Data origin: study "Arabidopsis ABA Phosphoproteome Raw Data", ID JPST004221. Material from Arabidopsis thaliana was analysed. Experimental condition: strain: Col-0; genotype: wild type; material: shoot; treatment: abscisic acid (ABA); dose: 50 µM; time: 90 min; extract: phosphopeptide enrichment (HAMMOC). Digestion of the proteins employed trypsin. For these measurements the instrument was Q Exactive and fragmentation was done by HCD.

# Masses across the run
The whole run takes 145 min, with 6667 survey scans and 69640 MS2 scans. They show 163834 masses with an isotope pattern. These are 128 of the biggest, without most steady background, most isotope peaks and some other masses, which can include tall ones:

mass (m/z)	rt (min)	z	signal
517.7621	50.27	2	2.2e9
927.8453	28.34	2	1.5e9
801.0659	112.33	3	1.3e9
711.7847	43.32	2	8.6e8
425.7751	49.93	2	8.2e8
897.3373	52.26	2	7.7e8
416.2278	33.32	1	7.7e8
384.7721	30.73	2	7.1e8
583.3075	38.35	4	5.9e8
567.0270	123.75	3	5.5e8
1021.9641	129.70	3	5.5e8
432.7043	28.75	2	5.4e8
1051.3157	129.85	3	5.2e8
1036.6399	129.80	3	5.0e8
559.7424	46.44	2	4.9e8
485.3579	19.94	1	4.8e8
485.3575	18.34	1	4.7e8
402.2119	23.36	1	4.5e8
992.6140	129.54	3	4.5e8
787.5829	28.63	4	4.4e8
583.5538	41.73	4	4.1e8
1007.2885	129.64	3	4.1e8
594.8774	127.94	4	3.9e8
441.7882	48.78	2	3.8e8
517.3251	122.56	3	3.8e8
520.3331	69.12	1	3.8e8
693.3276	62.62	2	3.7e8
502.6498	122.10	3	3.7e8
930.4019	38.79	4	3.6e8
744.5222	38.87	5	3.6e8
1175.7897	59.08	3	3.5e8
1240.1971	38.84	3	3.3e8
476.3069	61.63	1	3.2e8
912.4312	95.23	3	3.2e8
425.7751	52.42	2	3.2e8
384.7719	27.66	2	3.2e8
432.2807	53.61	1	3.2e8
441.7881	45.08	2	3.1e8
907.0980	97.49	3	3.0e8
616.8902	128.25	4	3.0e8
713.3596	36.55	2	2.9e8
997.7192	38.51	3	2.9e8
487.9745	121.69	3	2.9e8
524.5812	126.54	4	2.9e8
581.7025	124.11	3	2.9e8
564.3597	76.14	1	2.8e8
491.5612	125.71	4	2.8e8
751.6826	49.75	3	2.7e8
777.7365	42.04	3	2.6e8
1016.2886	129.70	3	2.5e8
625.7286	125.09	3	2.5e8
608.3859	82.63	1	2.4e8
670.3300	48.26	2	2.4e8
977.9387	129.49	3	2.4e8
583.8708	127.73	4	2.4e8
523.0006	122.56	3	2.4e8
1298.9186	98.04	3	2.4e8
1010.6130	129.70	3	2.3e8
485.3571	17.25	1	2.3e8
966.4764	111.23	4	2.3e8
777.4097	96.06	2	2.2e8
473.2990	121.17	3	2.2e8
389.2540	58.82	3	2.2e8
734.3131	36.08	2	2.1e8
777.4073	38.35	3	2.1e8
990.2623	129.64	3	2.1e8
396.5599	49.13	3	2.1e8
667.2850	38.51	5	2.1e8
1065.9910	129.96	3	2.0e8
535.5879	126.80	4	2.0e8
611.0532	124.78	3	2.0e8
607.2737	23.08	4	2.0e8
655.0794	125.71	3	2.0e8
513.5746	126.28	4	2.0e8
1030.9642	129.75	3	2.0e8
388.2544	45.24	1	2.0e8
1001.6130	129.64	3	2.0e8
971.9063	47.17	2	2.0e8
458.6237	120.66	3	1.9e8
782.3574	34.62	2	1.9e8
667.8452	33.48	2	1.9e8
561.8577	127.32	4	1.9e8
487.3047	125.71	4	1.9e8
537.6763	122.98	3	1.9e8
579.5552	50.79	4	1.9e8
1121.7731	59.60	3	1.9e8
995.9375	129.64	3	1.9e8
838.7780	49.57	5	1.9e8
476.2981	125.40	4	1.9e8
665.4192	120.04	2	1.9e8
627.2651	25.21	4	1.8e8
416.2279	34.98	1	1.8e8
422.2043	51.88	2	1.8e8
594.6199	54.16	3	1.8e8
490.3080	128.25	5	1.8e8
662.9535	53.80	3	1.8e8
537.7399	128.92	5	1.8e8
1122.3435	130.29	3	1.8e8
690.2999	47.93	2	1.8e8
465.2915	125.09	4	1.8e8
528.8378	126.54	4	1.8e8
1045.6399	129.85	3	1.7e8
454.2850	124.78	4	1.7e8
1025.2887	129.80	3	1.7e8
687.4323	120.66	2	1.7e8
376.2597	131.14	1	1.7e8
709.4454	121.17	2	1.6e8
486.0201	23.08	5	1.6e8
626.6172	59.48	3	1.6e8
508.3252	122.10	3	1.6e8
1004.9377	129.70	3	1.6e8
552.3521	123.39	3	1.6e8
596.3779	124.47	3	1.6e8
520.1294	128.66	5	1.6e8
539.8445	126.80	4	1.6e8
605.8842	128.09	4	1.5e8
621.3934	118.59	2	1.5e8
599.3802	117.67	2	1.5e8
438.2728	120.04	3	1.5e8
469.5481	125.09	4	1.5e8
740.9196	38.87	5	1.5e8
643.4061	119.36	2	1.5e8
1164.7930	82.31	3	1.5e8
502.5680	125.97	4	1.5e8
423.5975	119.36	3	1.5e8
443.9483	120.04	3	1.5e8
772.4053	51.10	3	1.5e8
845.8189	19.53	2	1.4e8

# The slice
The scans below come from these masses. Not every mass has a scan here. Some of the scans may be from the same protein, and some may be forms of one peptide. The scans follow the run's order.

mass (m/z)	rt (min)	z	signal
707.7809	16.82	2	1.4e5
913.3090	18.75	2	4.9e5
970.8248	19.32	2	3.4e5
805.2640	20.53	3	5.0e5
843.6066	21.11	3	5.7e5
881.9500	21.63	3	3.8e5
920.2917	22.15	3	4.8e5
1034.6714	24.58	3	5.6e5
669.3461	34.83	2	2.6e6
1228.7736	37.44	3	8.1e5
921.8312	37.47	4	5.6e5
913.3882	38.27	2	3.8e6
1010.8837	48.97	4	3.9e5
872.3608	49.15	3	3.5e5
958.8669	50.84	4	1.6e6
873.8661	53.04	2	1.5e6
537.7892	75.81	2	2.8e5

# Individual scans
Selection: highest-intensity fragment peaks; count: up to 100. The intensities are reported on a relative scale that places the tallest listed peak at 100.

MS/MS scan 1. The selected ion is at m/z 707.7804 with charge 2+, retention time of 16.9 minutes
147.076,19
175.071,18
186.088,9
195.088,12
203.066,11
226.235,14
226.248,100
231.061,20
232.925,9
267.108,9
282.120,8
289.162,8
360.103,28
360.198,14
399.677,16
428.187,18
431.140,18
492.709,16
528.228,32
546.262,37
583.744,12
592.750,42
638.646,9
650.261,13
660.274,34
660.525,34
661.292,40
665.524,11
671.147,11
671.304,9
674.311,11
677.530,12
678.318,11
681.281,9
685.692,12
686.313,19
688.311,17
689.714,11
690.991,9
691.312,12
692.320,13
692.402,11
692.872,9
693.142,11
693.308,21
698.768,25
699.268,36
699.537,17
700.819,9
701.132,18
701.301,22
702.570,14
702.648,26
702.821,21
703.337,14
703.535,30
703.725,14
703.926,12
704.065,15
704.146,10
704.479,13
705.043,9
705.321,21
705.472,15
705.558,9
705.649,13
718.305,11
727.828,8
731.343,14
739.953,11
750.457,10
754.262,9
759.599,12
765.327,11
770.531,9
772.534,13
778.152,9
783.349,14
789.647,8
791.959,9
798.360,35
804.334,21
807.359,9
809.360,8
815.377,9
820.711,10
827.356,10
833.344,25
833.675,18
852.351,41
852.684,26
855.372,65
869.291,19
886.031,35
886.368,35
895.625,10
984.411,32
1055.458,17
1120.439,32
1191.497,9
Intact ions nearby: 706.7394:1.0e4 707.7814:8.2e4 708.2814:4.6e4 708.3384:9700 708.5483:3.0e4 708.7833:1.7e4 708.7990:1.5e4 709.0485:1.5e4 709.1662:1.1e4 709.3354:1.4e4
Suggested sequence: DDEAEGHDGEAGGR, 0.99
Interpreted peaks:
| m/z | ion |
|---|---|
| 289.16 | y3+ |
| 360.20 | y4+ |
| 546.26 | y6+ |
| 661.29 | y7+ |
| 399.68 | y8++ |
| 855.37 | y9+ |
| 428.19 | y9++ |
| 984.41 | y10+ |
| 492.71 | y10++ |
| 1055.46 | y11+ |
| 528.23 | y11++ |
| 592.75 | y12++ |
| 650.26 | y13++ |
| 231.06 | b2+ |
| 360.10 | b3+ |
| 431.14 | b4+ |
| 754.26 | b7+ |
| 869.29 | b8+ |
| 583.74 | y12-H2O++ |
| 203.07 | a2+ |
| 698.77 | precursor-H2O++ |
| 699.27 | precursor-NH3++ |
| 186.09 | int. AGG |

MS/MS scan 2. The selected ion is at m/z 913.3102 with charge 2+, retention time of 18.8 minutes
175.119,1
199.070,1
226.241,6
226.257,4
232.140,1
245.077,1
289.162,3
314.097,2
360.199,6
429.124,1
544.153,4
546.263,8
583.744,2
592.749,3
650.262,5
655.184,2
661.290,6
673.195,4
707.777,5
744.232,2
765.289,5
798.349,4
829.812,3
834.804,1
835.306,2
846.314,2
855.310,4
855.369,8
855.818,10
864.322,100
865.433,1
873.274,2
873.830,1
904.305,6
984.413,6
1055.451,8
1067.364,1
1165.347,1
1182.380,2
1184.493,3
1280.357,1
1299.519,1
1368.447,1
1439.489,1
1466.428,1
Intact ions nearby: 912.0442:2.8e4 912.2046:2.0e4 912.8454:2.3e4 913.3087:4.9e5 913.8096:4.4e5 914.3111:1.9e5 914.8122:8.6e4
Relative to scan 1, this peptide measures about 411.06 Da heavier. Shared peaks include that scan's y4+, y6+, y7+, y9+, y10+, y11+, y12++ and y13++. Shifted by that mass: that scan's b8+ to 1280.36 (b11+ here).
Suggested sequence: S[+79.9663]EDDDEAEGHDGEAGGR, 0.99
Interpreted peaks:
| m/z | ion |
|---|---|
| 175.12 | y1+ |
| 232.14 | y2+ |
| 289.16 | y3+ |
| 360.20 | y4+ |
| 546.26 | y6+ |
| 661.29 | y7+ |
| 798.35 | y8+ |
| 855.37 | y9+ |
| 984.41 | y10+ |
| 1055.45 | y11+ |
| 1184.49 | y12+ |
| 592.75 | y12++ |
| 1299.52 | y13+ |
| 650.26 | y13++ |
| 707.78 | y14++ |
| 765.29 | y15++ |
| 829.81 | y16++ |
| 1280.36 | b11+ |
| 1466.43 | b13+ |
| 583.74 | y12-H2O++ |
| 199.07 | b2-H3PO4+ |
| 314.10 | b3-H3PO4+ |
| 429.12 | b4-H3PO4+ |
| 544.15 | b5-H3PO4+ |
| 673.20 | b6-H3PO4+ |
| 744.23 | b7-H3PO4+ |
| 873.27 | b8-H3PO4+ |
| 1067.36 | b10-H3PO4+ |
| 1182.38 | b11-H3PO4+ |
| 1368.45 | b13-H3PO4+ |
| 1439.49 | b14-H3PO4+ |
| 864.32 | precursor-H3PO4++ |
| 904.31 | precursor-H2O++ |
| 245.08 | int. ED |

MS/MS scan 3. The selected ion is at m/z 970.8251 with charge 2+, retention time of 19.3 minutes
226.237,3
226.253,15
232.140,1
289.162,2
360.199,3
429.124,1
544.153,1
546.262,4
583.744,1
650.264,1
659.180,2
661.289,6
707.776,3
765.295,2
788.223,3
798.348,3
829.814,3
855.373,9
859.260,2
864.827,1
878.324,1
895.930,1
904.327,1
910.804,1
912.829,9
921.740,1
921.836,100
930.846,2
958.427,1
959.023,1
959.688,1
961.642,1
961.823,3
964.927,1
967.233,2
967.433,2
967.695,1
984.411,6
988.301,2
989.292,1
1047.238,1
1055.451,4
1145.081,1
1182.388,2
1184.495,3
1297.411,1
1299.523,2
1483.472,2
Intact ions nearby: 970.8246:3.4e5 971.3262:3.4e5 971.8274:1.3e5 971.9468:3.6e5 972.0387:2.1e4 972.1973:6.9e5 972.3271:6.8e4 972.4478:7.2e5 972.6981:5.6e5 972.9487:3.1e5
Relative to scan 2, the neutral mass is about 115.03 Da heavier. The peaks in common include scan 2's y10+, y11+, y12+, y13+, y13++, y14++, y15++ and y16++.
Suggested sequence: DS[+79.9663]EDDDEAEGHDGEAGGR, 0.99
Interpreted peaks:
| m/z | ion |
|---|---|
| 232.14 | y2+ |
| 289.16 | y3+ |
| 360.20 | y4+ |
| 546.26 | y6+ |
| 661.29 | y7+ |
| 798.35 | y8+ |
| 855.37 | y9+ |
| 984.41 | y10+ |
| 1055.45 | y11+ |
| 1184.50 | y12+ |
| 1299.52 | y13+ |
| 650.26 | y13++ |
| 707.78 | y14++ |
| 765.30 | y15++ |
| 829.81 | y16++ |
| 583.74 | y12-H2O++ |
| 429.12 | b4-H3PO4+ |
| 544.15 | b5-H3PO4+ |
| 659.18 | b6-H3PO4+ |
| 788.22 | b7-H3PO4+ |
| 859.26 | b8-H3PO4+ |
| 988.30 | b9-H3PO4+ |
| 1182.39 | b11-H3PO4+ |
| 1297.41 | b12-H3PO4+ |
| 1483.47 | b14-H3PO4+ |
| 921.84 | precursor-H3PO4++ |
| 961.82 | precursor-H2O++ |

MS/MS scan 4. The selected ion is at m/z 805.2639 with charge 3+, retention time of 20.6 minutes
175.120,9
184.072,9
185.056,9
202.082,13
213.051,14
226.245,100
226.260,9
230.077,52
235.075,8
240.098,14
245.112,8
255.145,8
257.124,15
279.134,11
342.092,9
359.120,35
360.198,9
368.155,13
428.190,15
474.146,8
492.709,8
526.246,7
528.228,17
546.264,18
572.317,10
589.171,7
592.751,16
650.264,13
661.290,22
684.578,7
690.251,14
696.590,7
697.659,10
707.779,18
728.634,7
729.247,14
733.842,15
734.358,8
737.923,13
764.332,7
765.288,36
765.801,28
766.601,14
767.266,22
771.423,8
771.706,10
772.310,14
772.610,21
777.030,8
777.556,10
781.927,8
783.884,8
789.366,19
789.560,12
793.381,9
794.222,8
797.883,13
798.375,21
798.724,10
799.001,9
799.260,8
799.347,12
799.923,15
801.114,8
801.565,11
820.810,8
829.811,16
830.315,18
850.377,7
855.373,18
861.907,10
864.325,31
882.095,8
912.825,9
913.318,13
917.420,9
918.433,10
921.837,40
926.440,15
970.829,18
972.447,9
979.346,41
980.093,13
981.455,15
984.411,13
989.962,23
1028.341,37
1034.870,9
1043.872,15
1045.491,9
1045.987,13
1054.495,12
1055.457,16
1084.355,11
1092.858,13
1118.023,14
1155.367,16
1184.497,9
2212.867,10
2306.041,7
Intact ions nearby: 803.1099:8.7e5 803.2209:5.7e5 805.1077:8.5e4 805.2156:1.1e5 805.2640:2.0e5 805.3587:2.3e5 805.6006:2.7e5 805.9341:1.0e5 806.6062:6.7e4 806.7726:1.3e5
Compared with scan 3, this peptide measures about 473.13 Da heavier. Recurring here: scan 3's y9+, y10+, y11+, y12+, y13++, y14++, y15++ and y16++.
Suggested sequence: NDEDDS[+79.9663]EDDDEAEGHDGEAGGR, 0.99
Interpreted peaks:
| m/z | ion |
|---|---|
| 175.12 | y1+ |
| 360.20 | y4+ |
| 546.26 | y6+ |
| 661.29 | y7+ |
| 855.37 | y9+ |
| 428.19 | y9++ |
| 984.41 | y10+ |
| 492.71 | y10++ |
| 1055.46 | y11+ |
| 528.23 | y11++ |
| 1184.50 | y12+ |
| 592.75 | y12++ |
| 650.26 | y13++ |
| 707.78 | y14++ |
| 765.29 | y15++ |
| 829.81 | y16++ |
| 913.32 | y17++ |
| 970.83 | y18++ |
| 1028.34 | y19++ |
| 1092.86 | y20++ |
| 230.08 | b2+ |
| 359.12 | b3+ |
| 474.15 | b4+ |
| 589.17 | b5+ |
| 820.81 | y16-H2O++ |
| 864.33 | y17-H3PO4++ |
| 921.84 | y18-H3PO4++ |
| 979.35 | y19-H3PO4++ |
| 1043.87 | y20-H3PO4++ |
| 1084.36 | y20-NH3++ |
| 213.05 | b2-NH3+ |
| 342.09 | b3-NH3+ |
| 202.08 | a2+ |
| 772.61 | precursor-H3PO4+++ |
| 799.26 | precursor-H2O+++ |
| 830.32 | y16++ iso1 |

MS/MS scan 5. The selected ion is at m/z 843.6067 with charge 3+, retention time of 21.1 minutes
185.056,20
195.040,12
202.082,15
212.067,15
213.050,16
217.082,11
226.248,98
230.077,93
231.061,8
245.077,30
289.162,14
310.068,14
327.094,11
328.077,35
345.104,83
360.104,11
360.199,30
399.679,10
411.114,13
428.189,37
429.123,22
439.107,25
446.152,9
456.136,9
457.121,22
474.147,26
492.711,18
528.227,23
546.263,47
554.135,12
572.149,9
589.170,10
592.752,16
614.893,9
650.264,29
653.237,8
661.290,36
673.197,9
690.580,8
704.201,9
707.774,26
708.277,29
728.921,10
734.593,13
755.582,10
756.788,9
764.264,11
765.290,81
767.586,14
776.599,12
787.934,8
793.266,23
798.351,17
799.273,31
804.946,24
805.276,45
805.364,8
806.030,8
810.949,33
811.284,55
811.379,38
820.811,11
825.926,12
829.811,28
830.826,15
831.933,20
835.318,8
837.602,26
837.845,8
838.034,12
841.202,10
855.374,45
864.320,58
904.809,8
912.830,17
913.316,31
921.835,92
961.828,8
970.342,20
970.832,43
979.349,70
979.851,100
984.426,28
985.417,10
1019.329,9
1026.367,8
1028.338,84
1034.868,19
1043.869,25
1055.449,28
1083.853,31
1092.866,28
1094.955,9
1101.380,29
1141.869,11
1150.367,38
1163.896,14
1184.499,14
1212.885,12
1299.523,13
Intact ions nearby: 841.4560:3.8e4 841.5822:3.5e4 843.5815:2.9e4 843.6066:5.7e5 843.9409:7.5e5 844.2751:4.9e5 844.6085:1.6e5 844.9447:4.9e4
Against scan 4, this peptide measures about 115.03 Da heavier. Shared peaks include that scan's y13++, y14++, y15++, y16++, y17++, y18++, y19++ and y20++. Moved by the same mass: that scan's b2+ to 345.10 (b3+ here), b3+ to 474.15 (b4+ here), b4+ to 589.17 (b5+ here), b5+ to 704.20 (b6+ here).
Suggested sequence: DNDEDDS[+79.9663]EDDDEAEGHDGEAGGR, 0.99
Interpreted peaks:
| m/z | ion |
|---|---|
| 289.16 | y3+ |
| 360.20 | y4+ |
| 546.26 | y6+ |
| 661.29 | y7+ |
| 798.35 | y8+ |
| 399.68 | y8++ |
| 855.37 | y9+ |
| 428.19 | y9++ |
| 492.71 | y10++ |
| 1055.45 | y11+ |
| 528.23 | y11++ |
| 1184.50 | y12+ |
| 592.75 | y12++ |
| 1299.52 | y13+ |
| 650.26 | y13++ |
| 707.77 | y14++ |
| 765.29 | y15++ |
| 829.81 | y16++ |
| 913.32 | y17++ |
| 970.83 | y18++ |
| 1028.34 | y19++ |
| 1092.87 | y20++ |
| 1150.37 | y21++ |
| 230.08 | b2+ |
| 345.10 | b3+ |
| 474.15 | b4+ |
| 589.17 | b5+ |
| 704.20 | b6+ |
| 820.81 | y16-H2O++ |
| 864.32 | y17-H3PO4++ |
| 921.84 | y18-H3PO4++ |
| 961.83 | y18-H2O++ |
| 979.35 | y19-H3PO4++ |
| 1019.33 | y19-H2O++ |
| 1043.87 | y20-H3PO4++ |
| 1083.85 | y20-H2O++ |
| 1101.38 | y21-H3PO4++ |
| 1141.87 | y21-NH3++ |
| 212.07 | b2-H2O+ |
| 213.05 | b2-NH3+ |
| 327.09 | b3-H2O+ |
| 328.08 | b3-NH3+ |
| 456.14 | b4-H2O+ |
| 457.12 | b4-NH3+ |
| 572.15 | b5-NH3+ |
| 202.08 | a2+ |
| 446.15 | a4+ |
| 810.95 | precursor-H3PO4+++ |
| 837.60 | precursor-H2O+++ |
| 217.08 | int. DE-CO |
| 231.06 | int. DD |
| 245.08 | int. DE |
| 360.10 | int. DED |
| 708.28 | y14++ iso1 |
| 811.28 | precursor-H3PO4+++ iso1 |
| 979.85 | y19-H3PO4++ iso1 |

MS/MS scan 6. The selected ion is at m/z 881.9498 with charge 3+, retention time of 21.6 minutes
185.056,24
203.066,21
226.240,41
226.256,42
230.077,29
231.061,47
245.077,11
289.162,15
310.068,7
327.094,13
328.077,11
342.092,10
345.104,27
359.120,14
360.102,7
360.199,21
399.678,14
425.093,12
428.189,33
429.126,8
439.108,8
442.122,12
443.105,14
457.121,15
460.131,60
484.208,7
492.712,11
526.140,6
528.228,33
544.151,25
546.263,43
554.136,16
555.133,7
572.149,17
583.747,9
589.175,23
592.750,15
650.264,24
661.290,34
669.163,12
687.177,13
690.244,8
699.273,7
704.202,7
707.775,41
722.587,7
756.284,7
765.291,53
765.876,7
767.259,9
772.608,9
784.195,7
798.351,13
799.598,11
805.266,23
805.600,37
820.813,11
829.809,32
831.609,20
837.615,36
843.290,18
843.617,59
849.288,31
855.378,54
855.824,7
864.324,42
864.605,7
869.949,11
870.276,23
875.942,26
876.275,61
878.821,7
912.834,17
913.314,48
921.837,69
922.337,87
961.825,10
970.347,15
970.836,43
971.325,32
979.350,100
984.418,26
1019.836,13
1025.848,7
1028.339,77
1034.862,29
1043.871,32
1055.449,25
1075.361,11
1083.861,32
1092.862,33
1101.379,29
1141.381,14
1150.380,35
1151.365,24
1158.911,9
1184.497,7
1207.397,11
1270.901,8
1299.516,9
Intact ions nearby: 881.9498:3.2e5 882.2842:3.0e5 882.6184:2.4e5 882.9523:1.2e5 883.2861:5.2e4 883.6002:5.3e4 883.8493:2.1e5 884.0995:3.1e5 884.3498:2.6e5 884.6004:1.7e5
Compared with scan 5, the neutral mass is about 115.03 Da heavier. Recurring here: scan 5's y13++, y14++, y15++, y16++, y17++, y19++, y20++ and y21++. Shifted by that mass: that scan's b2+ to 345.10 (b3+ here), b3+ to 460.13 (b4+ here), b4+ to 589.18 (b5+ here), b5+ to 704.20 (b6+ here).
Suggested sequence: DDNDEDDS[+79.9663]EDDDEAEGHDGEAGGR, 0.99
Interpreted peaks:
| m/z | ion |
|---|---|
| 289.16 | y3+ |
| 360.20 | y4+ |
| 546.26 | y6+ |
| 661.29 | y7+ |
| 798.35 | y8+ |
| 399.68 | y8++ |
| 855.38 | y9+ |
| 428.19 | y9++ |
| 984.42 | y10+ |
| 492.71 | y10++ |
| 1055.45 | y11+ |
| 528.23 | y11++ |
| 1184.50 | y12+ |
| 592.75 | y12++ |
| 1299.52 | y13+ |
| 650.26 | y13++ |
| 707.78 | y14++ |
| 765.29 | y15++ |
| 829.81 | y16++ |
| 913.31 | y17++ |
| 1028.34 | y19++ |
| 1092.86 | y20++ |
| 1150.38 | y21++ |
| 1207.40 | y22++ |
| 805.27 | y22+++ |
| 231.06 | b2+ |
| 345.10 | b3+ |
| 460.13 | b4+ |
| 589.18 | b5+ |
| 704.20 | b6+ |
| 583.75 | y12-H2O++ |
| 756.28 | y15-H2O++ |
| 820.81 | y16-H2O++ |
| 864.32 | y17-H3PO4++ |
| 921.84 | y18-H3PO4++ |
| 961.83 | y18-H2O++ |
| 979.35 | y19-H3PO4++ |
| 1043.87 | y20-H3PO4++ |
| 1083.86 | y20-H2O++ |
| 1101.38 | y21-H3PO4++ |
| 327.09 | b3-H2O+ |
| 328.08 | b3-NH3+ |
| 442.12 | b4-H2O+ |
| 443.11 | b4-NH3+ |
| 572.15 | b5-NH3+ |
| 687.18 | b6-NH3+ |
| 203.07 | a2+ |
| 849.29 | precursor-H3PO4+++ |
| 875.94 | precursor-H2O+++ |
| 876.28 | precursor-NH3+++ |
| 230.08 | int. DN |
| 245.08 | int. DE |
| 342.09 | int. DED-H2O |
| 359.12 | int. NDE |
| 360.10 | int. DED |
| 805.60 | y22+++ iso1 |
| 922.34 | y18-H3PO4++ iso1 |

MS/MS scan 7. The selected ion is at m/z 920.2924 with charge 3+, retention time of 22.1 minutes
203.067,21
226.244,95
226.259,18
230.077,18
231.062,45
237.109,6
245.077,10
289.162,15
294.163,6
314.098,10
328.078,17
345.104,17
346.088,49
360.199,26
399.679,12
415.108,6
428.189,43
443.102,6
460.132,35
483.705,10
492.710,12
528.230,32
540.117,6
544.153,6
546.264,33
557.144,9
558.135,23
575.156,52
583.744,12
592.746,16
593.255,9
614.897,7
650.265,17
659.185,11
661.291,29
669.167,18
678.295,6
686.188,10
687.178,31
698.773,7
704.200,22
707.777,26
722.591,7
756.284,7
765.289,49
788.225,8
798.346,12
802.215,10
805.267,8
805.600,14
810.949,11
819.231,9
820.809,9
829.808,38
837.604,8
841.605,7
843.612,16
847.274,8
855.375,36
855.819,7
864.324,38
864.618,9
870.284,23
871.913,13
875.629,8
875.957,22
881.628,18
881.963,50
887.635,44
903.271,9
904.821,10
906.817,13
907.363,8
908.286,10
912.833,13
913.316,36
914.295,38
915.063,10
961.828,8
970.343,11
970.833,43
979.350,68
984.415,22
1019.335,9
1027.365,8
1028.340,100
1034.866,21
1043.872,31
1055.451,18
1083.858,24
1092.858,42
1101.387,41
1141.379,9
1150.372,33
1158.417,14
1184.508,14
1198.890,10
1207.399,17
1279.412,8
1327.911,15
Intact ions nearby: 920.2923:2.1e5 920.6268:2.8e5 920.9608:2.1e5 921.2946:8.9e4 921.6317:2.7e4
Relative to scan 6, this peptide measures about 115.03 Da heavier. The peaks in common include scan 6's y15++, y16++, y17++, y19++, y20++, y21++, y22++ and y22+++. Shifted by that mass: scan 6's b3+ to 460.13 (b4+ here), b4+ to 575.16 (b5+ here), b5+ to 704.20 (b6+ here), b6+ to 819.23 (b7+ here).
Suggested sequence: DDDNDEDDS[+79.9663]EDDDEAEGHDGEAGGR, 0.99
Interpreted peaks:
| m/z | ion |
|---|---|
| 289.16 | y3+ |
| 360.20 | y4+ |
| 546.26 | y6+ |
| 661.29 | y7+ |
| 798.35 | y8+ |
| 399.68 | y8++ |
| 855.38 | y9+ |
| 428.19 | y9++ |
| 984.42 | y10+ |
| 492.71 | y10++ |
| 1055.45 | y11+ |
| 528.23 | y11++ |
| 592.75 | y12++ |
| 650.27 | y13++ |
| 707.78 | y14++ |
| 765.29 | y15++ |
| 829.81 | y16++ |
| 913.32 | y17++ |
| 970.83 | y18++ |
| 1028.34 | y19++ |
| 1092.86 | y20++ |
| 1150.37 | y21++ |
| 1207.40 | y22++ |
| 805.27 | y22+++ |
| 843.61 | y23+++ |
| 231.06 | b2+ |
| 346.09 | b3+ |
| 460.13 | b4+ |
| 575.16 | b5+ |
| 704.20 | b6+ |
| 819.23 | b7+ |
| 483.71 | y10-H2O++ |
| 583.74 | y12-H2O++ |
| 698.77 | y14-H2O++ |
| 756.28 | y15-H2O++ |
| 820.81 | y16-H2O++ |
| 864.32 | y17-H3PO4++ |
| 961.83 | y18-H2O++ |
| 979.35 | y19-H3PO4++ |
| 1019.34 | y19-H2O++ |
| 1043.87 | y20-H3PO4++ |
| 1083.86 | y20-H2O++ |
| 1101.39 | y21-H3PO4++ |
| 1141.38 | y21-H2O++ |
| 1158.42 | y22-H3PO4++ |
| 1198.89 | y22-NH3++ |
| 328.08 | b3-H2O+ |
| 443.10 | b4-NH3+ |
| 557.14 | b5-H2O+ |
| 558.14 | b5-NH3+ |
| 686.19 | b6-H2O+ |
| 687.18 | b6-NH3+ |
| 203.07 | a2+ |
| 887.64 | precursor-H3PO4+++ |
| 914.30 | precursor-H2O+++ |
| 230.08 | int. DN |
| 245.08 | int. DE |
| 345.10 | int. DDN |
| 805.60 | y22+++ iso1 |

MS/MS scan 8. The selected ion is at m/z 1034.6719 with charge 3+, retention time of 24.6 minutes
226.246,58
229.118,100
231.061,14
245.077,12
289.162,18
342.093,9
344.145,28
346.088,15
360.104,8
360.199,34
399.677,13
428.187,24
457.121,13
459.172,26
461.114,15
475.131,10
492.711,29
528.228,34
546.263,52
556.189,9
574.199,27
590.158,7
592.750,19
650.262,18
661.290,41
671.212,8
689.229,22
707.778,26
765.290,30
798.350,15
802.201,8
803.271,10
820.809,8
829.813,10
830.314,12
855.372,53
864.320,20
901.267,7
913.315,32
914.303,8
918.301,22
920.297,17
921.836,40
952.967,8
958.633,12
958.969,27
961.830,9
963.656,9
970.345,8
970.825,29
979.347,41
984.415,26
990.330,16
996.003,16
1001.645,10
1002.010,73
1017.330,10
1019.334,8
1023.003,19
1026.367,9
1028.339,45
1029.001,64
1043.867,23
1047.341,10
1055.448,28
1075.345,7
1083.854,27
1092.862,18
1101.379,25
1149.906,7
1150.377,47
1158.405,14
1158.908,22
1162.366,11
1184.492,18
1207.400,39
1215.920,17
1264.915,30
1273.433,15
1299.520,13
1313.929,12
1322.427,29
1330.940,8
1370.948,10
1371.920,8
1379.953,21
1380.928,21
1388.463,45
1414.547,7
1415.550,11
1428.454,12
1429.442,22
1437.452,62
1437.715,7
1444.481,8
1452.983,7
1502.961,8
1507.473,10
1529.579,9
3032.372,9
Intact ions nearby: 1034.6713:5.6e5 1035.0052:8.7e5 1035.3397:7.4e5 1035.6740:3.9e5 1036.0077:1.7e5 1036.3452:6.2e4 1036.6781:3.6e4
Against scan 7, the neutral mass is about 343.14 Da heavier. Shared peaks include scan 7's y15++, y16++, y17++, y18++, y19++, y20++, y21++ and y22++. Shifted by that mass: that scan's b2+ to 574.20 (b5+ here), b3+ to 689.23 (b6+ here), b4+ to 803.27 (b7+ here), b5+ to 918.30 (b8+ here), b6+ to 1047.34 (b9+ here).
Suggested sequence: VEDDDDNDEDDS[+79.9663]EDDDEAEGHDGEAGGR, 0.99
Interpreted peaks:
| m/z | ion |
|---|---|
| 289.16 | y3+ |
| 360.20 | y4+ |
| 546.26 | y6+ |
| 661.29 | y7+ |
| 798.35 | y8+ |
| 399.68 | y8++ |
| 855.37 | y9+ |
| 428.19 | y9++ |
| 984.42 | y10+ |
| 492.71 | y10++ |
| 1055.45 | y11+ |
| 528.23 | y11++ |
| 1184.49 | y12+ |
| 592.75 | y12++ |
| 1299.52 | y13+ |
| 650.26 | y13++ |
| 1414.55 | y14+ |
| 707.78 | y14++ |
| 1529.58 | y15+ |
| 765.29 | y15++ |
| 829.81 | y16++ |
| 913.32 | y17++ |
| 970.83 | y18++ |
| 1028.34 | y19++ |
| 1092.86 | y20++ |
| 1150.38 | y21++ |
| 1207.40 | y22++ |
| 1264.92 | y23++ |
| 1322.43 | y24++ |
| 920.30 | y25+++ |
| 1437.45 | y26++ |
| 958.63 | y26+++ |
| 1001.65 | y27+++ |
| 229.12 | b2+ |
| 344.15 | b3+ |
| 459.17 | b4+ |
| 574.20 | b5+ |
| 689.23 | b6+ |
| 803.27 | b7+ |
| 918.30 | b8+ |
| 1047.34 | b9+ |
| 1162.37 | b10+ |
| 1371.92 | b24++ |
| 820.81 | y16-H2O++ |
| 864.32 | y17-H3PO4++ |
| 921.84 | y18-H3PO4++ |
| 961.83 | y18-H2O++ |
| 979.35 | y19-H3PO4++ |
| 1019.33 | y19-H2O++ |
| 1043.87 | y20-H3PO4++ |
| 1083.85 | y20-H2O++ |
| 1101.38 | y21-H3PO4++ |
| 1158.41 | y22-H3PO4++ |
| 1215.92 | y23-H3PO4++ |
| 1273.43 | y24-H3PO4++ |
| 1330.94 | y25-H3PO4++ |
| 1388.46 | y26-H3PO4++ |
| 1428.45 | y26-H2O++ |
| 1452.98 | y27-H3PO4++ |
| 556.19 | b5-H2O+ |
| 671.21 | b6-H2O+ |
| 901.27 | b8-NH3+ |
| 1002.01 | precursor-H3PO4+++ |
| 1029.00 | precursor-NH3+++ |
| 231.06 | int. DD |
| 245.08 | int. ED |
| 342.09 | int. EDD-H2O |
| 346.09 | int. DDD |
| 360.10 | int. EDD |
| 461.11 | int. DDDD |
| 475.13 | int. EDDD |
| 830.31 | y16++ iso1 |
| 958.97 | y26+++ iso1 |
| 1158.91 | y22-H3PO4++ iso1 |
| 1415.55 | y14+ iso1 |

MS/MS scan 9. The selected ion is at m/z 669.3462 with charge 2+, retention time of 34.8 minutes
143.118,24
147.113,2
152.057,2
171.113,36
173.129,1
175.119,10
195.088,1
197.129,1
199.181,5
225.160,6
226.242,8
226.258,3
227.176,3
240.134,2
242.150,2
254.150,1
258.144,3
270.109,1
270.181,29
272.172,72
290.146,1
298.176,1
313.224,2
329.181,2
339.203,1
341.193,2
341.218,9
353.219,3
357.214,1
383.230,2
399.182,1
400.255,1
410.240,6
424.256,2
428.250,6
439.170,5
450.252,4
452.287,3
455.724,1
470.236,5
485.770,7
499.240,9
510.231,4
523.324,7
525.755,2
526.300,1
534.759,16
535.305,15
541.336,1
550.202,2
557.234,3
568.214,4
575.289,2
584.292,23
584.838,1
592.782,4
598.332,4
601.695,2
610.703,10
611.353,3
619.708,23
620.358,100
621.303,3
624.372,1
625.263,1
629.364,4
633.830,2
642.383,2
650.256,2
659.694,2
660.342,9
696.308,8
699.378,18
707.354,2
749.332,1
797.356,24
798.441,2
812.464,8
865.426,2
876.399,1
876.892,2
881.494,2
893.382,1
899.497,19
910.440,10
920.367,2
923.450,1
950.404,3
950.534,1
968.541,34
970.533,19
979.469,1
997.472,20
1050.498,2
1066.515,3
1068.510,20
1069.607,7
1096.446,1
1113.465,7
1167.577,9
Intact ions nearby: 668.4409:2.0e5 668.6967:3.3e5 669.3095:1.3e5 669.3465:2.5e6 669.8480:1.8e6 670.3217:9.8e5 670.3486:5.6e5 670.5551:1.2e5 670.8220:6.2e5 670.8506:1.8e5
Suggested sequence: AVVASITKES[+79.9663]PR, 0.99
Interpreted peaks:
| m/z | ion |
|---|---|
| 175.12 | y1+ |
| 272.17 | y2+ |
| 439.17 | y3+ |
| 568.21 | y4+ |
| 696.31 | y5+ |
| 797.36 | y6+ |
| 399.18 | y6++ |
| 910.44 | y7+ |
| 455.72 | y7++ |
| 997.47 | y8+ |
| 499.24 | y8++ |
| 1068.51 | y9+ |
| 534.76 | y9++ |
| 1167.58 | y10+ |
| 584.29 | y10++ |
| 633.83 | y11++ |
| 171.11 | b2+ |
| 270.18 | b3+ |
| 341.22 | b4+ |
| 428.25 | b5+ |
| 541.34 | b6+ |
| 642.38 | b7+ |
| 1066.52 | b10+ |
| 341.19 | y3-H3PO4+ |
| 470.24 | y4-H3PO4+ |
| 550.20 | y4-H2O+ |
| 598.33 | y5-H3PO4+ |
| 699.38 | y6-H3PO4+ |
| 812.46 | y7-H3PO4+ |
| 899.50 | y8-H3PO4+ |
| 979.47 | y8-H2O+ |
| 450.25 | y8-H3PO4++ |
| 970.53 | y9-H3PO4+ |
| 1050.50 | y9-H2O+ |
| 485.77 | y9-H3PO4++ |
| 525.76 | y9-H2O++ |
| 1069.61 | y10-H3PO4+ |
| 535.31 | y10-H3PO4++ |
| 575.29 | y10-H2O++ |
| 584.84 | y11-H3PO4++ |
| 410.24 | b5-H2O+ |
| 523.32 | b6-H2O+ |
| 624.37 | b7-H2O+ |
| 968.54 | b10-H3PO4+ |
| 143.12 | a2+ |
| 313.22 | a4+ |
| 400.26 | a5+ |
| 620.36 | precursor-H3PO4++ |
| 660.34 | precursor-H2O++ |
| 240.13 | int. KE-H2O |
| 258.14 | int. KE |
| 357.21 | int. VVAS |

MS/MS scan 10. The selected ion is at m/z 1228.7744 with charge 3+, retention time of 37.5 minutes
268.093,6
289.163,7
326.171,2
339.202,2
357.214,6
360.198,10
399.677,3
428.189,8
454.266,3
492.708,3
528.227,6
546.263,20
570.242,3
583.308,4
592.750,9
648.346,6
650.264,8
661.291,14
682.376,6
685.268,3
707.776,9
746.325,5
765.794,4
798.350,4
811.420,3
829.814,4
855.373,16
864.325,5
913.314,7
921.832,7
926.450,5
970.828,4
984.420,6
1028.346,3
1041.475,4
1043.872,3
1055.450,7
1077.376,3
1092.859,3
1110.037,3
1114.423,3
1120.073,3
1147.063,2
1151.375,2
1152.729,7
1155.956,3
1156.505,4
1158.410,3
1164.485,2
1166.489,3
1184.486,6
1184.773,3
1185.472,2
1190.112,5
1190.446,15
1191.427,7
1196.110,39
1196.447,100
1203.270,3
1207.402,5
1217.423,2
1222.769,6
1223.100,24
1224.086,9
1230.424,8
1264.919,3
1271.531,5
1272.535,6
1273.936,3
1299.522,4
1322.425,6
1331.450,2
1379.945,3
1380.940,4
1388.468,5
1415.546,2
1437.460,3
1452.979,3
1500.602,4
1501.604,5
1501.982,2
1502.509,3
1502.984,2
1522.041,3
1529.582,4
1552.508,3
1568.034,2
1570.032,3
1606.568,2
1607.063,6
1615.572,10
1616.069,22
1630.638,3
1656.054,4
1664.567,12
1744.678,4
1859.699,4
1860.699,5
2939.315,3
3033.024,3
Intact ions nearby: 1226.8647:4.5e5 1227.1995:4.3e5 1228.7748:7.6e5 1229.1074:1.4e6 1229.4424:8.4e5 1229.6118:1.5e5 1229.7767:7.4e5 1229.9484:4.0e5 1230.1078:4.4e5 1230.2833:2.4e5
Compared with scan 8, the neutral mass is about 582.31 Da heavier. Shared peaks include that scan's y17++, y18++, y19++, y20++, y22++, y23++, y24++ and y26++. Shifted by that mass: that scan's b2+ to 811.42 (b7+ here), b3+ to 926.45 (b8+ here), b4+ to 1041.48 (b9+ here), b5+ to 1156.51 (b10+ here), b6+ to 1271.53 (b11+ here).
Suggested sequence: LDKPEVEDDDDNDEDDS[+79.9663]EDDDEAEGHDGEAGGR, 0.99
Interpreted peaks:
| m/z | ion |
|---|---|
| 289.16 | y3+ |
| 360.20 | y4+ |
| 546.26 | y6+ |
| 661.29 | y7+ |
| 798.35 | y8+ |
| 399.68 | y8++ |
| 855.37 | y9+ |
| 428.19 | y9++ |
| 984.42 | y10+ |
| 492.71 | y10++ |
| 1055.45 | y11+ |
| 528.23 | y11++ |
| 1184.49 | y12+ |
| 592.75 | y12++ |
| 1299.52 | y13+ |
| 650.26 | y13++ |
| 707.78 | y14++ |
| 1529.58 | y15+ |
| 829.81 | y16++ |
| 913.31 | y17++ |
| 970.83 | y18++ |
| 1028.35 | y19++ |
| 1092.86 | y20++ |
| 1207.40 | y22++ |
| 1264.92 | y23++ |
| 1322.43 | y24++ |
| 1379.95 | y25++ |
| 1437.46 | y26++ |
| 1501.98 | y27++ |
| 1664.57 | y30++ |
| 1110.04 | y30+++ |
| 357.21 | b3+ |
| 454.27 | b4+ |
| 583.31 | b5+ |
| 682.38 | b6+ |
| 811.42 | b7+ |
| 926.45 | b8+ |
| 1041.48 | b9+ |
| 1156.51 | b10+ |
| 1271.53 | b11+ |
| 1500.60 | b13+ |
| 1744.68 | b15+ |
| 1859.70 | b16+ |
| 1570.03 | b27++ |
| 1166.49 | y12-H2O+ |
| 1043.87 | y20-H3PO4++ |
| 1158.41 | y22-H3PO4++ |
| 1388.47 | y26-H3PO4++ |
| 1452.98 | y27-H3PO4++ |
| 1502.51 | y28-H3PO4++ |
| 1615.57 | y30-H3PO4++ |
| 1656.05 | y30-NH3++ |
| 339.20 | b3-H2O+ |
| 570.24 | b10-NH3++ |
| 864.33 | b15-NH3++ |
| 921.83 | b16-NH3++ |
| 1196.11 | precursor-H3PO4+++ |
| 1222.77 | precursor-H2O+++ |
| 1223.10 | precursor-NH3+++ |
| 326.17 | int. PEV |
| 685.27 | int. PEVEDD |
| 1196.45 | precursor-H3PO4+++ iso1 |
| 1272.54 | b11+ iso1 |
| 1501.60 | b13+ iso1 |
| 1616.07 | y30-H3PO4++ iso1 |
| 1860.70 | b16+ iso1 |

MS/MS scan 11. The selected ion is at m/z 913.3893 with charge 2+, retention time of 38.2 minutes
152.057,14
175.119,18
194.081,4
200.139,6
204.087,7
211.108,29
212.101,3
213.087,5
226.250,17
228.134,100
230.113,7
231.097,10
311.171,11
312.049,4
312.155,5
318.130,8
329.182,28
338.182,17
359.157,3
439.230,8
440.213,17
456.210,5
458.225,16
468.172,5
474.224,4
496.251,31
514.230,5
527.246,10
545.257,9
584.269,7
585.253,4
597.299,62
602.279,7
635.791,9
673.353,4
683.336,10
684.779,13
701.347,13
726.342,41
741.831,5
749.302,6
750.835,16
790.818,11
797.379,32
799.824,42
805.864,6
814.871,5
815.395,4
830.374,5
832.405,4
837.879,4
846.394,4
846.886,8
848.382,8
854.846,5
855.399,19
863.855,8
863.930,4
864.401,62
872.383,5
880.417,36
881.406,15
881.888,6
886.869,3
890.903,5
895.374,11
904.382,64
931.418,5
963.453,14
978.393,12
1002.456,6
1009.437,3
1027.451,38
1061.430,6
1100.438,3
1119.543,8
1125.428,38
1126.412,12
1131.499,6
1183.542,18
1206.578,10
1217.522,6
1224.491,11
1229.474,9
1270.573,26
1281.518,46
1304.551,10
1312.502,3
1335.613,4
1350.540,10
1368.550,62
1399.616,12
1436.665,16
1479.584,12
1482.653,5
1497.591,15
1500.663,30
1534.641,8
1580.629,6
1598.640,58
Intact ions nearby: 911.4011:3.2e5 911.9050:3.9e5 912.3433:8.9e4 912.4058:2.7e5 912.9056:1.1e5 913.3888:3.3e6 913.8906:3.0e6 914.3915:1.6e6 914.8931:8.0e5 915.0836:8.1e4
Suggested sequence: VQTESGVM[+15.9949]T[+79.9663]AETGTYR, 0.99
Interpreted peaks:
| m/z | ion |
|---|---|
| 175.12 | y1+ |
| 338.18 | y2+ |
| 439.23 | y3+ |
| 496.25 | y4+ |
| 597.30 | y5+ |
| 726.34 | y6+ |
| 797.38 | y7+ |
| 978.39 | y8+ |
| 1125.43 | y9+ |
| 1224.49 | y10+ |
| 1281.52 | y11+ |
| 1368.55 | y12+ |
| 684.78 | y12++ |
| 1497.59 | y13+ |
| 749.30 | y13++ |
| 1598.64 | y14+ |
| 799.82 | y14++ |
| 863.86 | y15++ |
| 228.13 | b2+ |
| 329.18 | b3+ |
| 458.23 | b4+ |
| 545.26 | b5+ |
| 602.28 | b6+ |
| 701.35 | b7+ |
| 848.38 | b8+ |
| 1100.44 | b10+ |
| 1229.47 | b11+ |
| 880.42 | y8-H3PO4+ |
| 1027.45 | y9-H3PO4+ |
| 1061.43 | y9-CH4SO+ |
| 514.23 | y9-H3PO4++ |
| 1183.54 | y11-H3PO4+ |
| 1217.52 | y11-CH4SO+ |
| 1270.57 | y12-H3PO4+ |
| 1304.55 | y12-CH4SO+ |
| 1350.54 | y12-H2O+ |
| 635.79 | y12-H3PO4++ |
| 1399.62 | y13-H3PO4+ |
| 1479.58 | y13-H2O+ |
| 1500.66 | y14-H3PO4+ |
| 1534.64 | y14-CH4SO+ |
| 1580.63 | y14-H2O+ |
| 750.84 | y14-H3PO4++ |
| 790.82 | y14-H2O++ |
| 814.87 | y15-H3PO4++ |
| 854.85 | y15-H2O++ |
| 211.11 | b2-NH3+ |
| 311.17 | b3-H2O+ |
| 312.16 | b3-NH3+ |
| 440.21 | b4-H2O+ |
| 527.25 | b5-H2O+ |
| 584.27 | b6-H2O+ |
| 585.25 | b6-NH3+ |
| 683.34 | b7-H2O+ |
| 830.37 | b8-H2O+ |
| 931.42 | b9-H3PO4+ |
| 1002.46 | b10-H3PO4+ |
| 1131.50 | b11-H3PO4+ |
| 1312.50 | b12-H2O+ |
| 200.14 | a2+ |
| 673.35 | a7+ |
| 864.40 | precursor-H3PO4++ |
| 904.38 | precursor-H2O++ |
| 212.10 | int. QT-H2O |
| 213.09 | int. TE-H2O |
| 230.11 | int. QT |
| 231.10 | int. TE |
| 318.13 | int. TES |
| 359.16 | int. QTE |

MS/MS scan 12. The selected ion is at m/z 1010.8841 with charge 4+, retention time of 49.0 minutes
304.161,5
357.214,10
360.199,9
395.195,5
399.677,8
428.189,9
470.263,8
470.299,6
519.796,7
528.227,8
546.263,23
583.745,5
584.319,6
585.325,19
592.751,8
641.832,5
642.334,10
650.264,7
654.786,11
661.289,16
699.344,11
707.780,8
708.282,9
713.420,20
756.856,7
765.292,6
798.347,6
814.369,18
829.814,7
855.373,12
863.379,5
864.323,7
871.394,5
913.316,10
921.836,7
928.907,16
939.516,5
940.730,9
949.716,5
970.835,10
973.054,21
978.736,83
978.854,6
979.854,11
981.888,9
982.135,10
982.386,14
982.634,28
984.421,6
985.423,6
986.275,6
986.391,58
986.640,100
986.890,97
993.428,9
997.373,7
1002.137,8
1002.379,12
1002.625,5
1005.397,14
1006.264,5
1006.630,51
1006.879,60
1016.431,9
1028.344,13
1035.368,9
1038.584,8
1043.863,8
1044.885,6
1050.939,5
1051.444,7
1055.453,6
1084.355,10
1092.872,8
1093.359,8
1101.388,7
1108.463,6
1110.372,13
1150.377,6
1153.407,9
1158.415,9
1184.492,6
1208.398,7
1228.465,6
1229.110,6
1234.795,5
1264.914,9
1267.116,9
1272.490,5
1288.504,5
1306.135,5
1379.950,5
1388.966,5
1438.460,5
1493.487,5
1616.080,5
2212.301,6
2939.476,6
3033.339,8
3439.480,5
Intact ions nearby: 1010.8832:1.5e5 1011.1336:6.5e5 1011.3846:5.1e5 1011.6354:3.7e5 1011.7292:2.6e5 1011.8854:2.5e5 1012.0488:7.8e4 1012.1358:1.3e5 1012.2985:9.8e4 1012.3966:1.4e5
Relative to scan 10, the neutral mass is about 356.21 Da heavier. The peaks in common include that scan's y14++, y16++, y17++, y18++, y19++, y20++, y23++ and y25++. Moved by the same mass: scan 10's b3+ to 713.42 (b6+ here), b5+ to 939.52 (b8+ here), b6+ to 1038.58 (b9+ here).
Suggested sequence: KIDLDKPEVEDDDDNDEDDS[+79.9663]EDDDEAEGHDGEAGGR, 0.99
Interpreted peaks:
| m/z | ion |
|---|---|
| 360.20 | y4+ |
| 546.26 | y6+ |
| 661.29 | y7+ |
| 798.35 | y8+ |
| 399.68 | y8++ |
| 855.37 | y9+ |
| 428.19 | y9++ |
| 984.42 | y10+ |
| 1055.45 | y11+ |
| 528.23 | y11++ |
| 1184.49 | y12+ |
| 592.75 | y12++ |
| 650.26 | y13++ |
| 707.78 | y14++ |
| 765.29 | y15++ |
| 829.81 | y16++ |
| 913.32 | y17++ |
| 970.84 | y18++ |
| 1028.34 | y19++ |
| 1092.87 | y20++ |
| 1150.38 | y21++ |
| 1264.91 | y23++ |
| 1379.95 | y25++ |
| 1267.12 | y34+++ |
| 978.85 | y35++++ |
| 357.21 | b3+ |
| 470.30 | b4+ |
| 585.33 | b5+ |
| 713.42 | b6+ |
| 939.52 | b8+ |
| 470.26 | b8++ |
| 1038.58 | b9+ |
| 519.80 | b9++ |
| 584.32 | b10++ |
| 641.83 | b11++ |
| 699.34 | b12++ |
| 756.86 | b13++ |
| 814.37 | b14++ |
| 871.39 | b15++ |
| 928.91 | b16++ |
| 993.43 | b17++ |
| 1050.94 | b18++ |
| 1108.46 | b19++ |
| 583.75 | y12-H2O++ |
| 864.32 | y17-H3PO4++ |
| 921.84 | y18-H3PO4++ |
| 1043.86 | y20-H3PO4++ |
| 1084.36 | y20-NH3++ |
| 1101.39 | y21-H3PO4++ |
| 1158.42 | y22-H3PO4++ |
| 986.39 | precursor-H3PO4++++ |
| 1006.63 | precursor-NH3++++ |
| 708.28 | y14++ iso1 |
| 985.42 | y10+ iso1 |
| 986.64 | precursor-H3PO4++++ iso1 |
| 986.89 | precursor-H3PO4++++ iso2 |
| 1006.88 | precursor-NH3++++ iso1 |
| 1051.44 | b18++ iso1 |

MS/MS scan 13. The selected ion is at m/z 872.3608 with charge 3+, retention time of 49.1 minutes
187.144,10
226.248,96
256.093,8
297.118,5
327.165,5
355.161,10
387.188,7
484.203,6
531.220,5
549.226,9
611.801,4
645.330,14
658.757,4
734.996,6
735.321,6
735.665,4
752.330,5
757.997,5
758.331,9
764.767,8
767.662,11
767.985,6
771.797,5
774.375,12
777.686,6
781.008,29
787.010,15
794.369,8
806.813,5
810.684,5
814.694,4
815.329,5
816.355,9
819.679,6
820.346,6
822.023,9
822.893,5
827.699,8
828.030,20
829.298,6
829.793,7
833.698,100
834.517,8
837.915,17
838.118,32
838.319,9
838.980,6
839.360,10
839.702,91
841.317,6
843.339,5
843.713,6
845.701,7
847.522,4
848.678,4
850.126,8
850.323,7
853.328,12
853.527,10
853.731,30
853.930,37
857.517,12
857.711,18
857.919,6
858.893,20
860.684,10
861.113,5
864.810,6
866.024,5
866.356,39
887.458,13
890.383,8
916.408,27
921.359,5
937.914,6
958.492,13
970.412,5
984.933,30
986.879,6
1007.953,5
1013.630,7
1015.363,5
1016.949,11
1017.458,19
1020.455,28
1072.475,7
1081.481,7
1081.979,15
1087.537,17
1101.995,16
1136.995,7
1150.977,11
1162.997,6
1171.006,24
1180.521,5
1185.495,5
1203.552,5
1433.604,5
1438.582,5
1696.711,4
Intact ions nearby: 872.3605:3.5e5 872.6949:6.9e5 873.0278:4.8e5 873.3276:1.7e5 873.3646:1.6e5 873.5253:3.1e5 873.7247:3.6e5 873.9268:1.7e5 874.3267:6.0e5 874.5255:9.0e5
Suggested sequence: ASSS[+79.9663]YAHDERDNDEALENLQDR, 0.40; alternatively AS[+79.9663]SSYAHDERDNDEALENLQDR, 0.40; alternatively ASS[+79.9663]SYAHDERDNDEALENLQDR, 0.20
Interpreted peaks for the leading candidate:
| m/z | ion |
|---|---|
| 645.33 | y5+ |
| 774.38 | y6+ |
| 887.46 | y7+ |
| 958.49 | y8+ |
| 1087.54 | y9+ |
| 794.37 | y13++ |
| 858.89 | y14++ |
| 916.41 | y15++ |
| 984.93 | y16++ |
| 1020.46 | y17++ |
| 1102.00 | y18++ |
| 1185.50 | y19++ |
| 848.68 | y21+++ |
| 764.77 | b13++ |
| 829.30 | b14++ |
| 864.81 | b15++ |
| 921.36 | b16++ |
| 549.23 | b6-H3PO4+ |
| 839.70 | precursor-H3PO4+++ |
| 866.36 | precursor-H2O+++ |
| 829.79 | b14++ iso1 |

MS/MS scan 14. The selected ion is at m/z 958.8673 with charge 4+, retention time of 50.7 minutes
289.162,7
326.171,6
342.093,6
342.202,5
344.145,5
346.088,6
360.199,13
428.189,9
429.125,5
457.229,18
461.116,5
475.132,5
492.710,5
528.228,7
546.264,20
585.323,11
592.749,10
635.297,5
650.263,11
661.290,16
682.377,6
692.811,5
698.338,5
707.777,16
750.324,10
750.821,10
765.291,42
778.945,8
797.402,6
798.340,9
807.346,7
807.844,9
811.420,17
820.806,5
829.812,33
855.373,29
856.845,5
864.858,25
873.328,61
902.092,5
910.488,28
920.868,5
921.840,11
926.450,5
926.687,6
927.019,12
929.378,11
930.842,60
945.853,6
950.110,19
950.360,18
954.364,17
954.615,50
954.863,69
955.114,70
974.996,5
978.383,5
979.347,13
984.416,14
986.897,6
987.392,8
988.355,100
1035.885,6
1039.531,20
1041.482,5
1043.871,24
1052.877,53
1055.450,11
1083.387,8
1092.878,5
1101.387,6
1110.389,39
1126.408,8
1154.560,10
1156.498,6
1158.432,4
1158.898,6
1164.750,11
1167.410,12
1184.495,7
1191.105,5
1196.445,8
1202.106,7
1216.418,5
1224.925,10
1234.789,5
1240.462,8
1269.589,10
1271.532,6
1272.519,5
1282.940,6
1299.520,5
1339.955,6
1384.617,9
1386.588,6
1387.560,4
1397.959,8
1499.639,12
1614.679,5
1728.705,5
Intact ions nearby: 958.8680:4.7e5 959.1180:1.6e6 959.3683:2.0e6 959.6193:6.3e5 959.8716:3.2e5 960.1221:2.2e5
Relative to scan 1, the neutral mass is about 2417.89 Da heavier. Recurring here: scan 1's y9+, y9++, y10+, y10++, y11+, y11++, y12++ and y13++.
Suggested sequence: IDLDKPEVEDDDDNDEDDSEDDDEAEGHDGEAGGR, 0.99
Interpreted peaks:
| m/z | ion |
|---|---|
| 289.16 | y3+ |
| 360.20 | y4+ |
| 546.26 | y6+ |
| 661.29 | y7+ |
| 855.37 | y9+ |
| 428.19 | y9++ |
| 984.42 | y10+ |
| 492.71 | y10++ |
| 1055.45 | y11+ |
| 528.23 | y11++ |
| 1184.50 | y12+ |
| 592.75 | y12++ |
| 1299.52 | y13+ |
| 650.26 | y13++ |
| 707.78 | y14++ |
| 765.29 | y15++ |
| 829.81 | y16++ |
| 873.33 | y17++ |
| 930.84 | y18++ |
| 988.36 | y19++ |
| 1052.88 | y20++ |
| 1110.39 | y21++ |
| 1167.41 | y22++ |
| 1224.93 | y23++ |
| 1339.96 | y25++ |
| 975.00 | y27+++ |
| 1083.39 | y30+++ |
| 1202.11 | y33+++ |
| 1240.46 | y34+++ |
| 342.20 | b3+ |
| 457.23 | b4+ |
| 585.32 | b5+ |
| 682.38 | b6+ |
| 811.42 | b7+ |
| 910.49 | b8+ |
| 1039.53 | b9+ |
| 1154.56 | b10+ |
| 1269.59 | b11+ |
| 635.30 | b11++ |
| 1384.62 | b12+ |
| 692.81 | b12++ |
| 1499.64 | b13+ |
| 750.32 | b13++ |
| 807.35 | b14++ |
| 1728.71 | b15+ |
| 864.86 | b15++ |
| 929.38 | b16++ |
| 986.90 | b17++ |
| 1158.43 | b31+++ |
| 820.81 | y16-H2O++ |
| 921.84 | y18-H2O++ |
| 979.35 | y19-H2O++ |
| 1043.87 | y20-H2O++ |
| 1101.39 | y21-H2O++ |
| 1158.90 | y22-NH3++ |
| 1216.42 | y23-NH3++ |
| 920.87 | b16-NH3++ |
| 978.38 | b17-NH3++ |
| 1035.89 | b18-NH3++ |
| 954.36 | precursor-H2O++++ |
| 954.62 | precursor-NH3++++ |
| 326.17 | int. PEV |
| 344.15 | int. DLD |
| 346.09 | int. DDD |
| 461.12 | int. DDDD |
| 475.13 | int. EDDD |
| 750.82 | b13++ iso1 |
| 807.84 | b14++ iso1 |
| 954.86 | precursor-NH3++++ iso1 |
| 955.11 | precursor-NH3++++ iso2 |
| 987.39 | b17++ iso1 |

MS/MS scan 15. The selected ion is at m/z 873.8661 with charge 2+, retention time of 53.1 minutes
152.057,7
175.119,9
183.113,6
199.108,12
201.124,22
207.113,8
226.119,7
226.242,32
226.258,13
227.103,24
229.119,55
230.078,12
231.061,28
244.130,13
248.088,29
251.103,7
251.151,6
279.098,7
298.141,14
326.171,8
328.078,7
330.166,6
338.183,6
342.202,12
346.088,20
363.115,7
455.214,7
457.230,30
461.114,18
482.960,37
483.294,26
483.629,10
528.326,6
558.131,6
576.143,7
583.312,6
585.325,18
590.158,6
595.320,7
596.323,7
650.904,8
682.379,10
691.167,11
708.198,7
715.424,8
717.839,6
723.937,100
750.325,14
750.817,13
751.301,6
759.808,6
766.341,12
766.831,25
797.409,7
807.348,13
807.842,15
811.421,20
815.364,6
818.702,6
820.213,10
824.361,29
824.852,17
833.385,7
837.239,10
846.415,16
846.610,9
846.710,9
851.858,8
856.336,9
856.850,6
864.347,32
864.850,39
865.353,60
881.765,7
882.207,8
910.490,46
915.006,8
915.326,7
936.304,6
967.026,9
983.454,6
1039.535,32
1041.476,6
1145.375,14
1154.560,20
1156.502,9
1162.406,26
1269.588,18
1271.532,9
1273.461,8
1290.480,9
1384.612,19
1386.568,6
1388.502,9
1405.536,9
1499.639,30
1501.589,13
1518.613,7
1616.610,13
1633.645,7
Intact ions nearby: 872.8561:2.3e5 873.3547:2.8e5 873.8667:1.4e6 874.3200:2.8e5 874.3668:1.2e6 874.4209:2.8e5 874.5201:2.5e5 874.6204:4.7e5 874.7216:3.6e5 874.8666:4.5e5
Relative to scan 14, this peptide measures about 2085.72 Da lighter. Recurring here: that scan's b8+, b9+, b10+, b11+, b12+, b13+, b13++ and b14++.
Suggested sequence: IDLDKPEVEDDDDND, 0.99
Interpreted peaks:
| m/z | ion |
|---|---|
| 248.09 | y2+ |
| 363.12 | y3+ |
| 708.20 | y6+ |
| 837.24 | y7+ |
| 936.30 | y8+ |
| 1162.41 | y10+ |
| 1405.54 | y12+ |
| 1518.61 | y13+ |
| 759.81 | y13++ |
| 1633.65 | y14+ |
| 229.12 | b2+ |
| 342.20 | b3+ |
| 457.23 | b4+ |
| 585.33 | b5+ |
| 682.38 | b6+ |
| 811.42 | b7+ |
| 910.49 | b8+ |
| 1039.54 | b9+ |
| 1154.56 | b10+ |
| 1269.59 | b11+ |
| 1384.61 | b12+ |
| 1499.64 | b13+ |
| 750.33 | b13++ |
| 807.35 | b14++ |
| 230.08 | y2-H2O+ |
| 231.06 | y2-NH3+ |
| 346.09 | y3-NH3+ |
| 461.11 | y4-NH3+ |
| 576.14 | y5-NH3+ |
| 691.17 | y6-NH3+ |
| 820.21 | y7-NH3+ |
| 1145.38 | y10-NH3+ |
| 1388.50 | y12-NH3+ |
| 1501.59 | y13-NH3+ |
| 751.30 | y13-NH3++ |
| 1616.61 | y14-NH3+ |
| 201.12 | a2+ |
| 865.35 | precursor-NH3++ |
| 199.11 | int. PE-CO |
| 227.10 | int. PE |
| 244.13 | int. DK |
| 326.17 | int. PEV |
| 455.21 | int. PEVE |

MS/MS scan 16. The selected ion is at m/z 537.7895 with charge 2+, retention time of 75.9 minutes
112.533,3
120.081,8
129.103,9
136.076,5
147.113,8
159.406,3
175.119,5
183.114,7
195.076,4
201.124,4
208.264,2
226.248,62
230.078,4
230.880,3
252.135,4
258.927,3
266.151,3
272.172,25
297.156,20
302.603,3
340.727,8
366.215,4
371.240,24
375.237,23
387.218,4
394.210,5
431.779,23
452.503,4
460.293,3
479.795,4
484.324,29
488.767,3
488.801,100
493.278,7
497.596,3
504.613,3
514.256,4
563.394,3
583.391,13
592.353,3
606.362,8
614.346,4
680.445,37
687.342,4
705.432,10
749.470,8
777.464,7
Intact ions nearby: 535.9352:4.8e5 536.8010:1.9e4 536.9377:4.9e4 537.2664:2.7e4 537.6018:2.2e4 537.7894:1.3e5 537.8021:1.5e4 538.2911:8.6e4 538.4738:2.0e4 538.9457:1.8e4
Suggested sequence: GGLS[+79.9663]PVIVPR, 0.99
Interpreted peaks:
| m/z | ion |
|---|---|
| 175.12 | y1+ |
| 272.17 | y2+ |
| 371.24 | y3+ |
| 484.32 | y4+ |
| 583.39 | y5+ |
| 680.45 | y6+ |
| 340.73 | y6++ |
| 749.47 | y7-H3PO4+ |
| 375.24 | y7-H3PO4++ |
| 431.78 | y8-H3PO4++ |
| 460.29 | y9-H3PO4++ |
| 297.16 | b4-H3PO4+ |
| 394.21 | b5-H3PO4+ |
| 493.28 | b6-H3PO4+ |
| 606.36 | b7-H3PO4+ |
| 705.43 | b8-H3PO4+ |
| 488.80 | precursor-H3PO4++ |

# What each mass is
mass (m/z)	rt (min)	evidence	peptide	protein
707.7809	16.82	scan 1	DDEAEGHDGEAGGR	At5g13850
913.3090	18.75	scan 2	S[+79.9663]EDDDEAEGHDGEAGGR	At5g13850
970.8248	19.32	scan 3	DS[+79.9663]EDDDEAEGHDGEAGGR	At5g13850
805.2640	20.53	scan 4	NDEDDS[+79.9663]EDDDEAEGHDGEAGGR	At5g13850
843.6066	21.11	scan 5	DNDEDDS[+79.9663]EDDDEAEGHDGEAGGR	At5g13850
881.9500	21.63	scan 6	DDNDEDDS[+79.9663]EDDDEAEGHDGEAGGR	At5g13850
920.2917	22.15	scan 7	DDDNDEDDS[+79.9663]EDDDEAEGHDGEAGGR	At5g13850
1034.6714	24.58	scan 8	VEDDDDNDEDDS[+79.9663]EDDDEAEGHDGEAGGR	At5g13850
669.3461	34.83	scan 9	AVVASITKES[+79.9663]PR	STY17
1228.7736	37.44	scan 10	LDKPEVEDDDDNDEDDS[+79.9663]EDDDEAEGHDGEAGGR	At5g13850
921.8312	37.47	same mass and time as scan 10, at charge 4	LDKPEVEDDDDNDEDDS[+79.9663]EDDDEAEGHDGEAGGR	At5g13850
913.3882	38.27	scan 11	VQTESGVM[+15.9949]T[+79.9663]AETGTYR	STY17
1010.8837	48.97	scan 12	KIDLDKPEVEDDDDNDEDDS[+79.9663]EDDDEAEGHDGEAGGR	At5g13850
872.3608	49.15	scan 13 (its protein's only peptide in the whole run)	ASSS[+79.9663]YAHDERDNDEALENLQDR (site uncertain)	BET12 (rests on one peptide)
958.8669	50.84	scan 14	IDLDKPEVEDDDDNDEDDSEDDDEAEGHDGEAGGR	At5g13850
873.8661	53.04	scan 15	IDLDKPEVEDDDDND	At5g13850
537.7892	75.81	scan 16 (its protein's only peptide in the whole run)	GGLS[+79.9663]PVIVPR	At5g39865 (rests on one peptide)

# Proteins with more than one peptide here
- Scans 1, 2, 3, 4, 5, 6, 7, 8, 10, 12, 14 and 15: 12 peptides of Nascent polypeptide-associated complex subunit alpha-like protein 3 (At5g13850, Q6ICZ8). These scans cover residues 17-52 of its 204 residues.
- Scans 9 and 11: 2 peptides of Serine/threonine-protein kinase STY17 (STY17, Q8RWL6). These scans cover residues 15-26 and 437-452 of its 570 residues.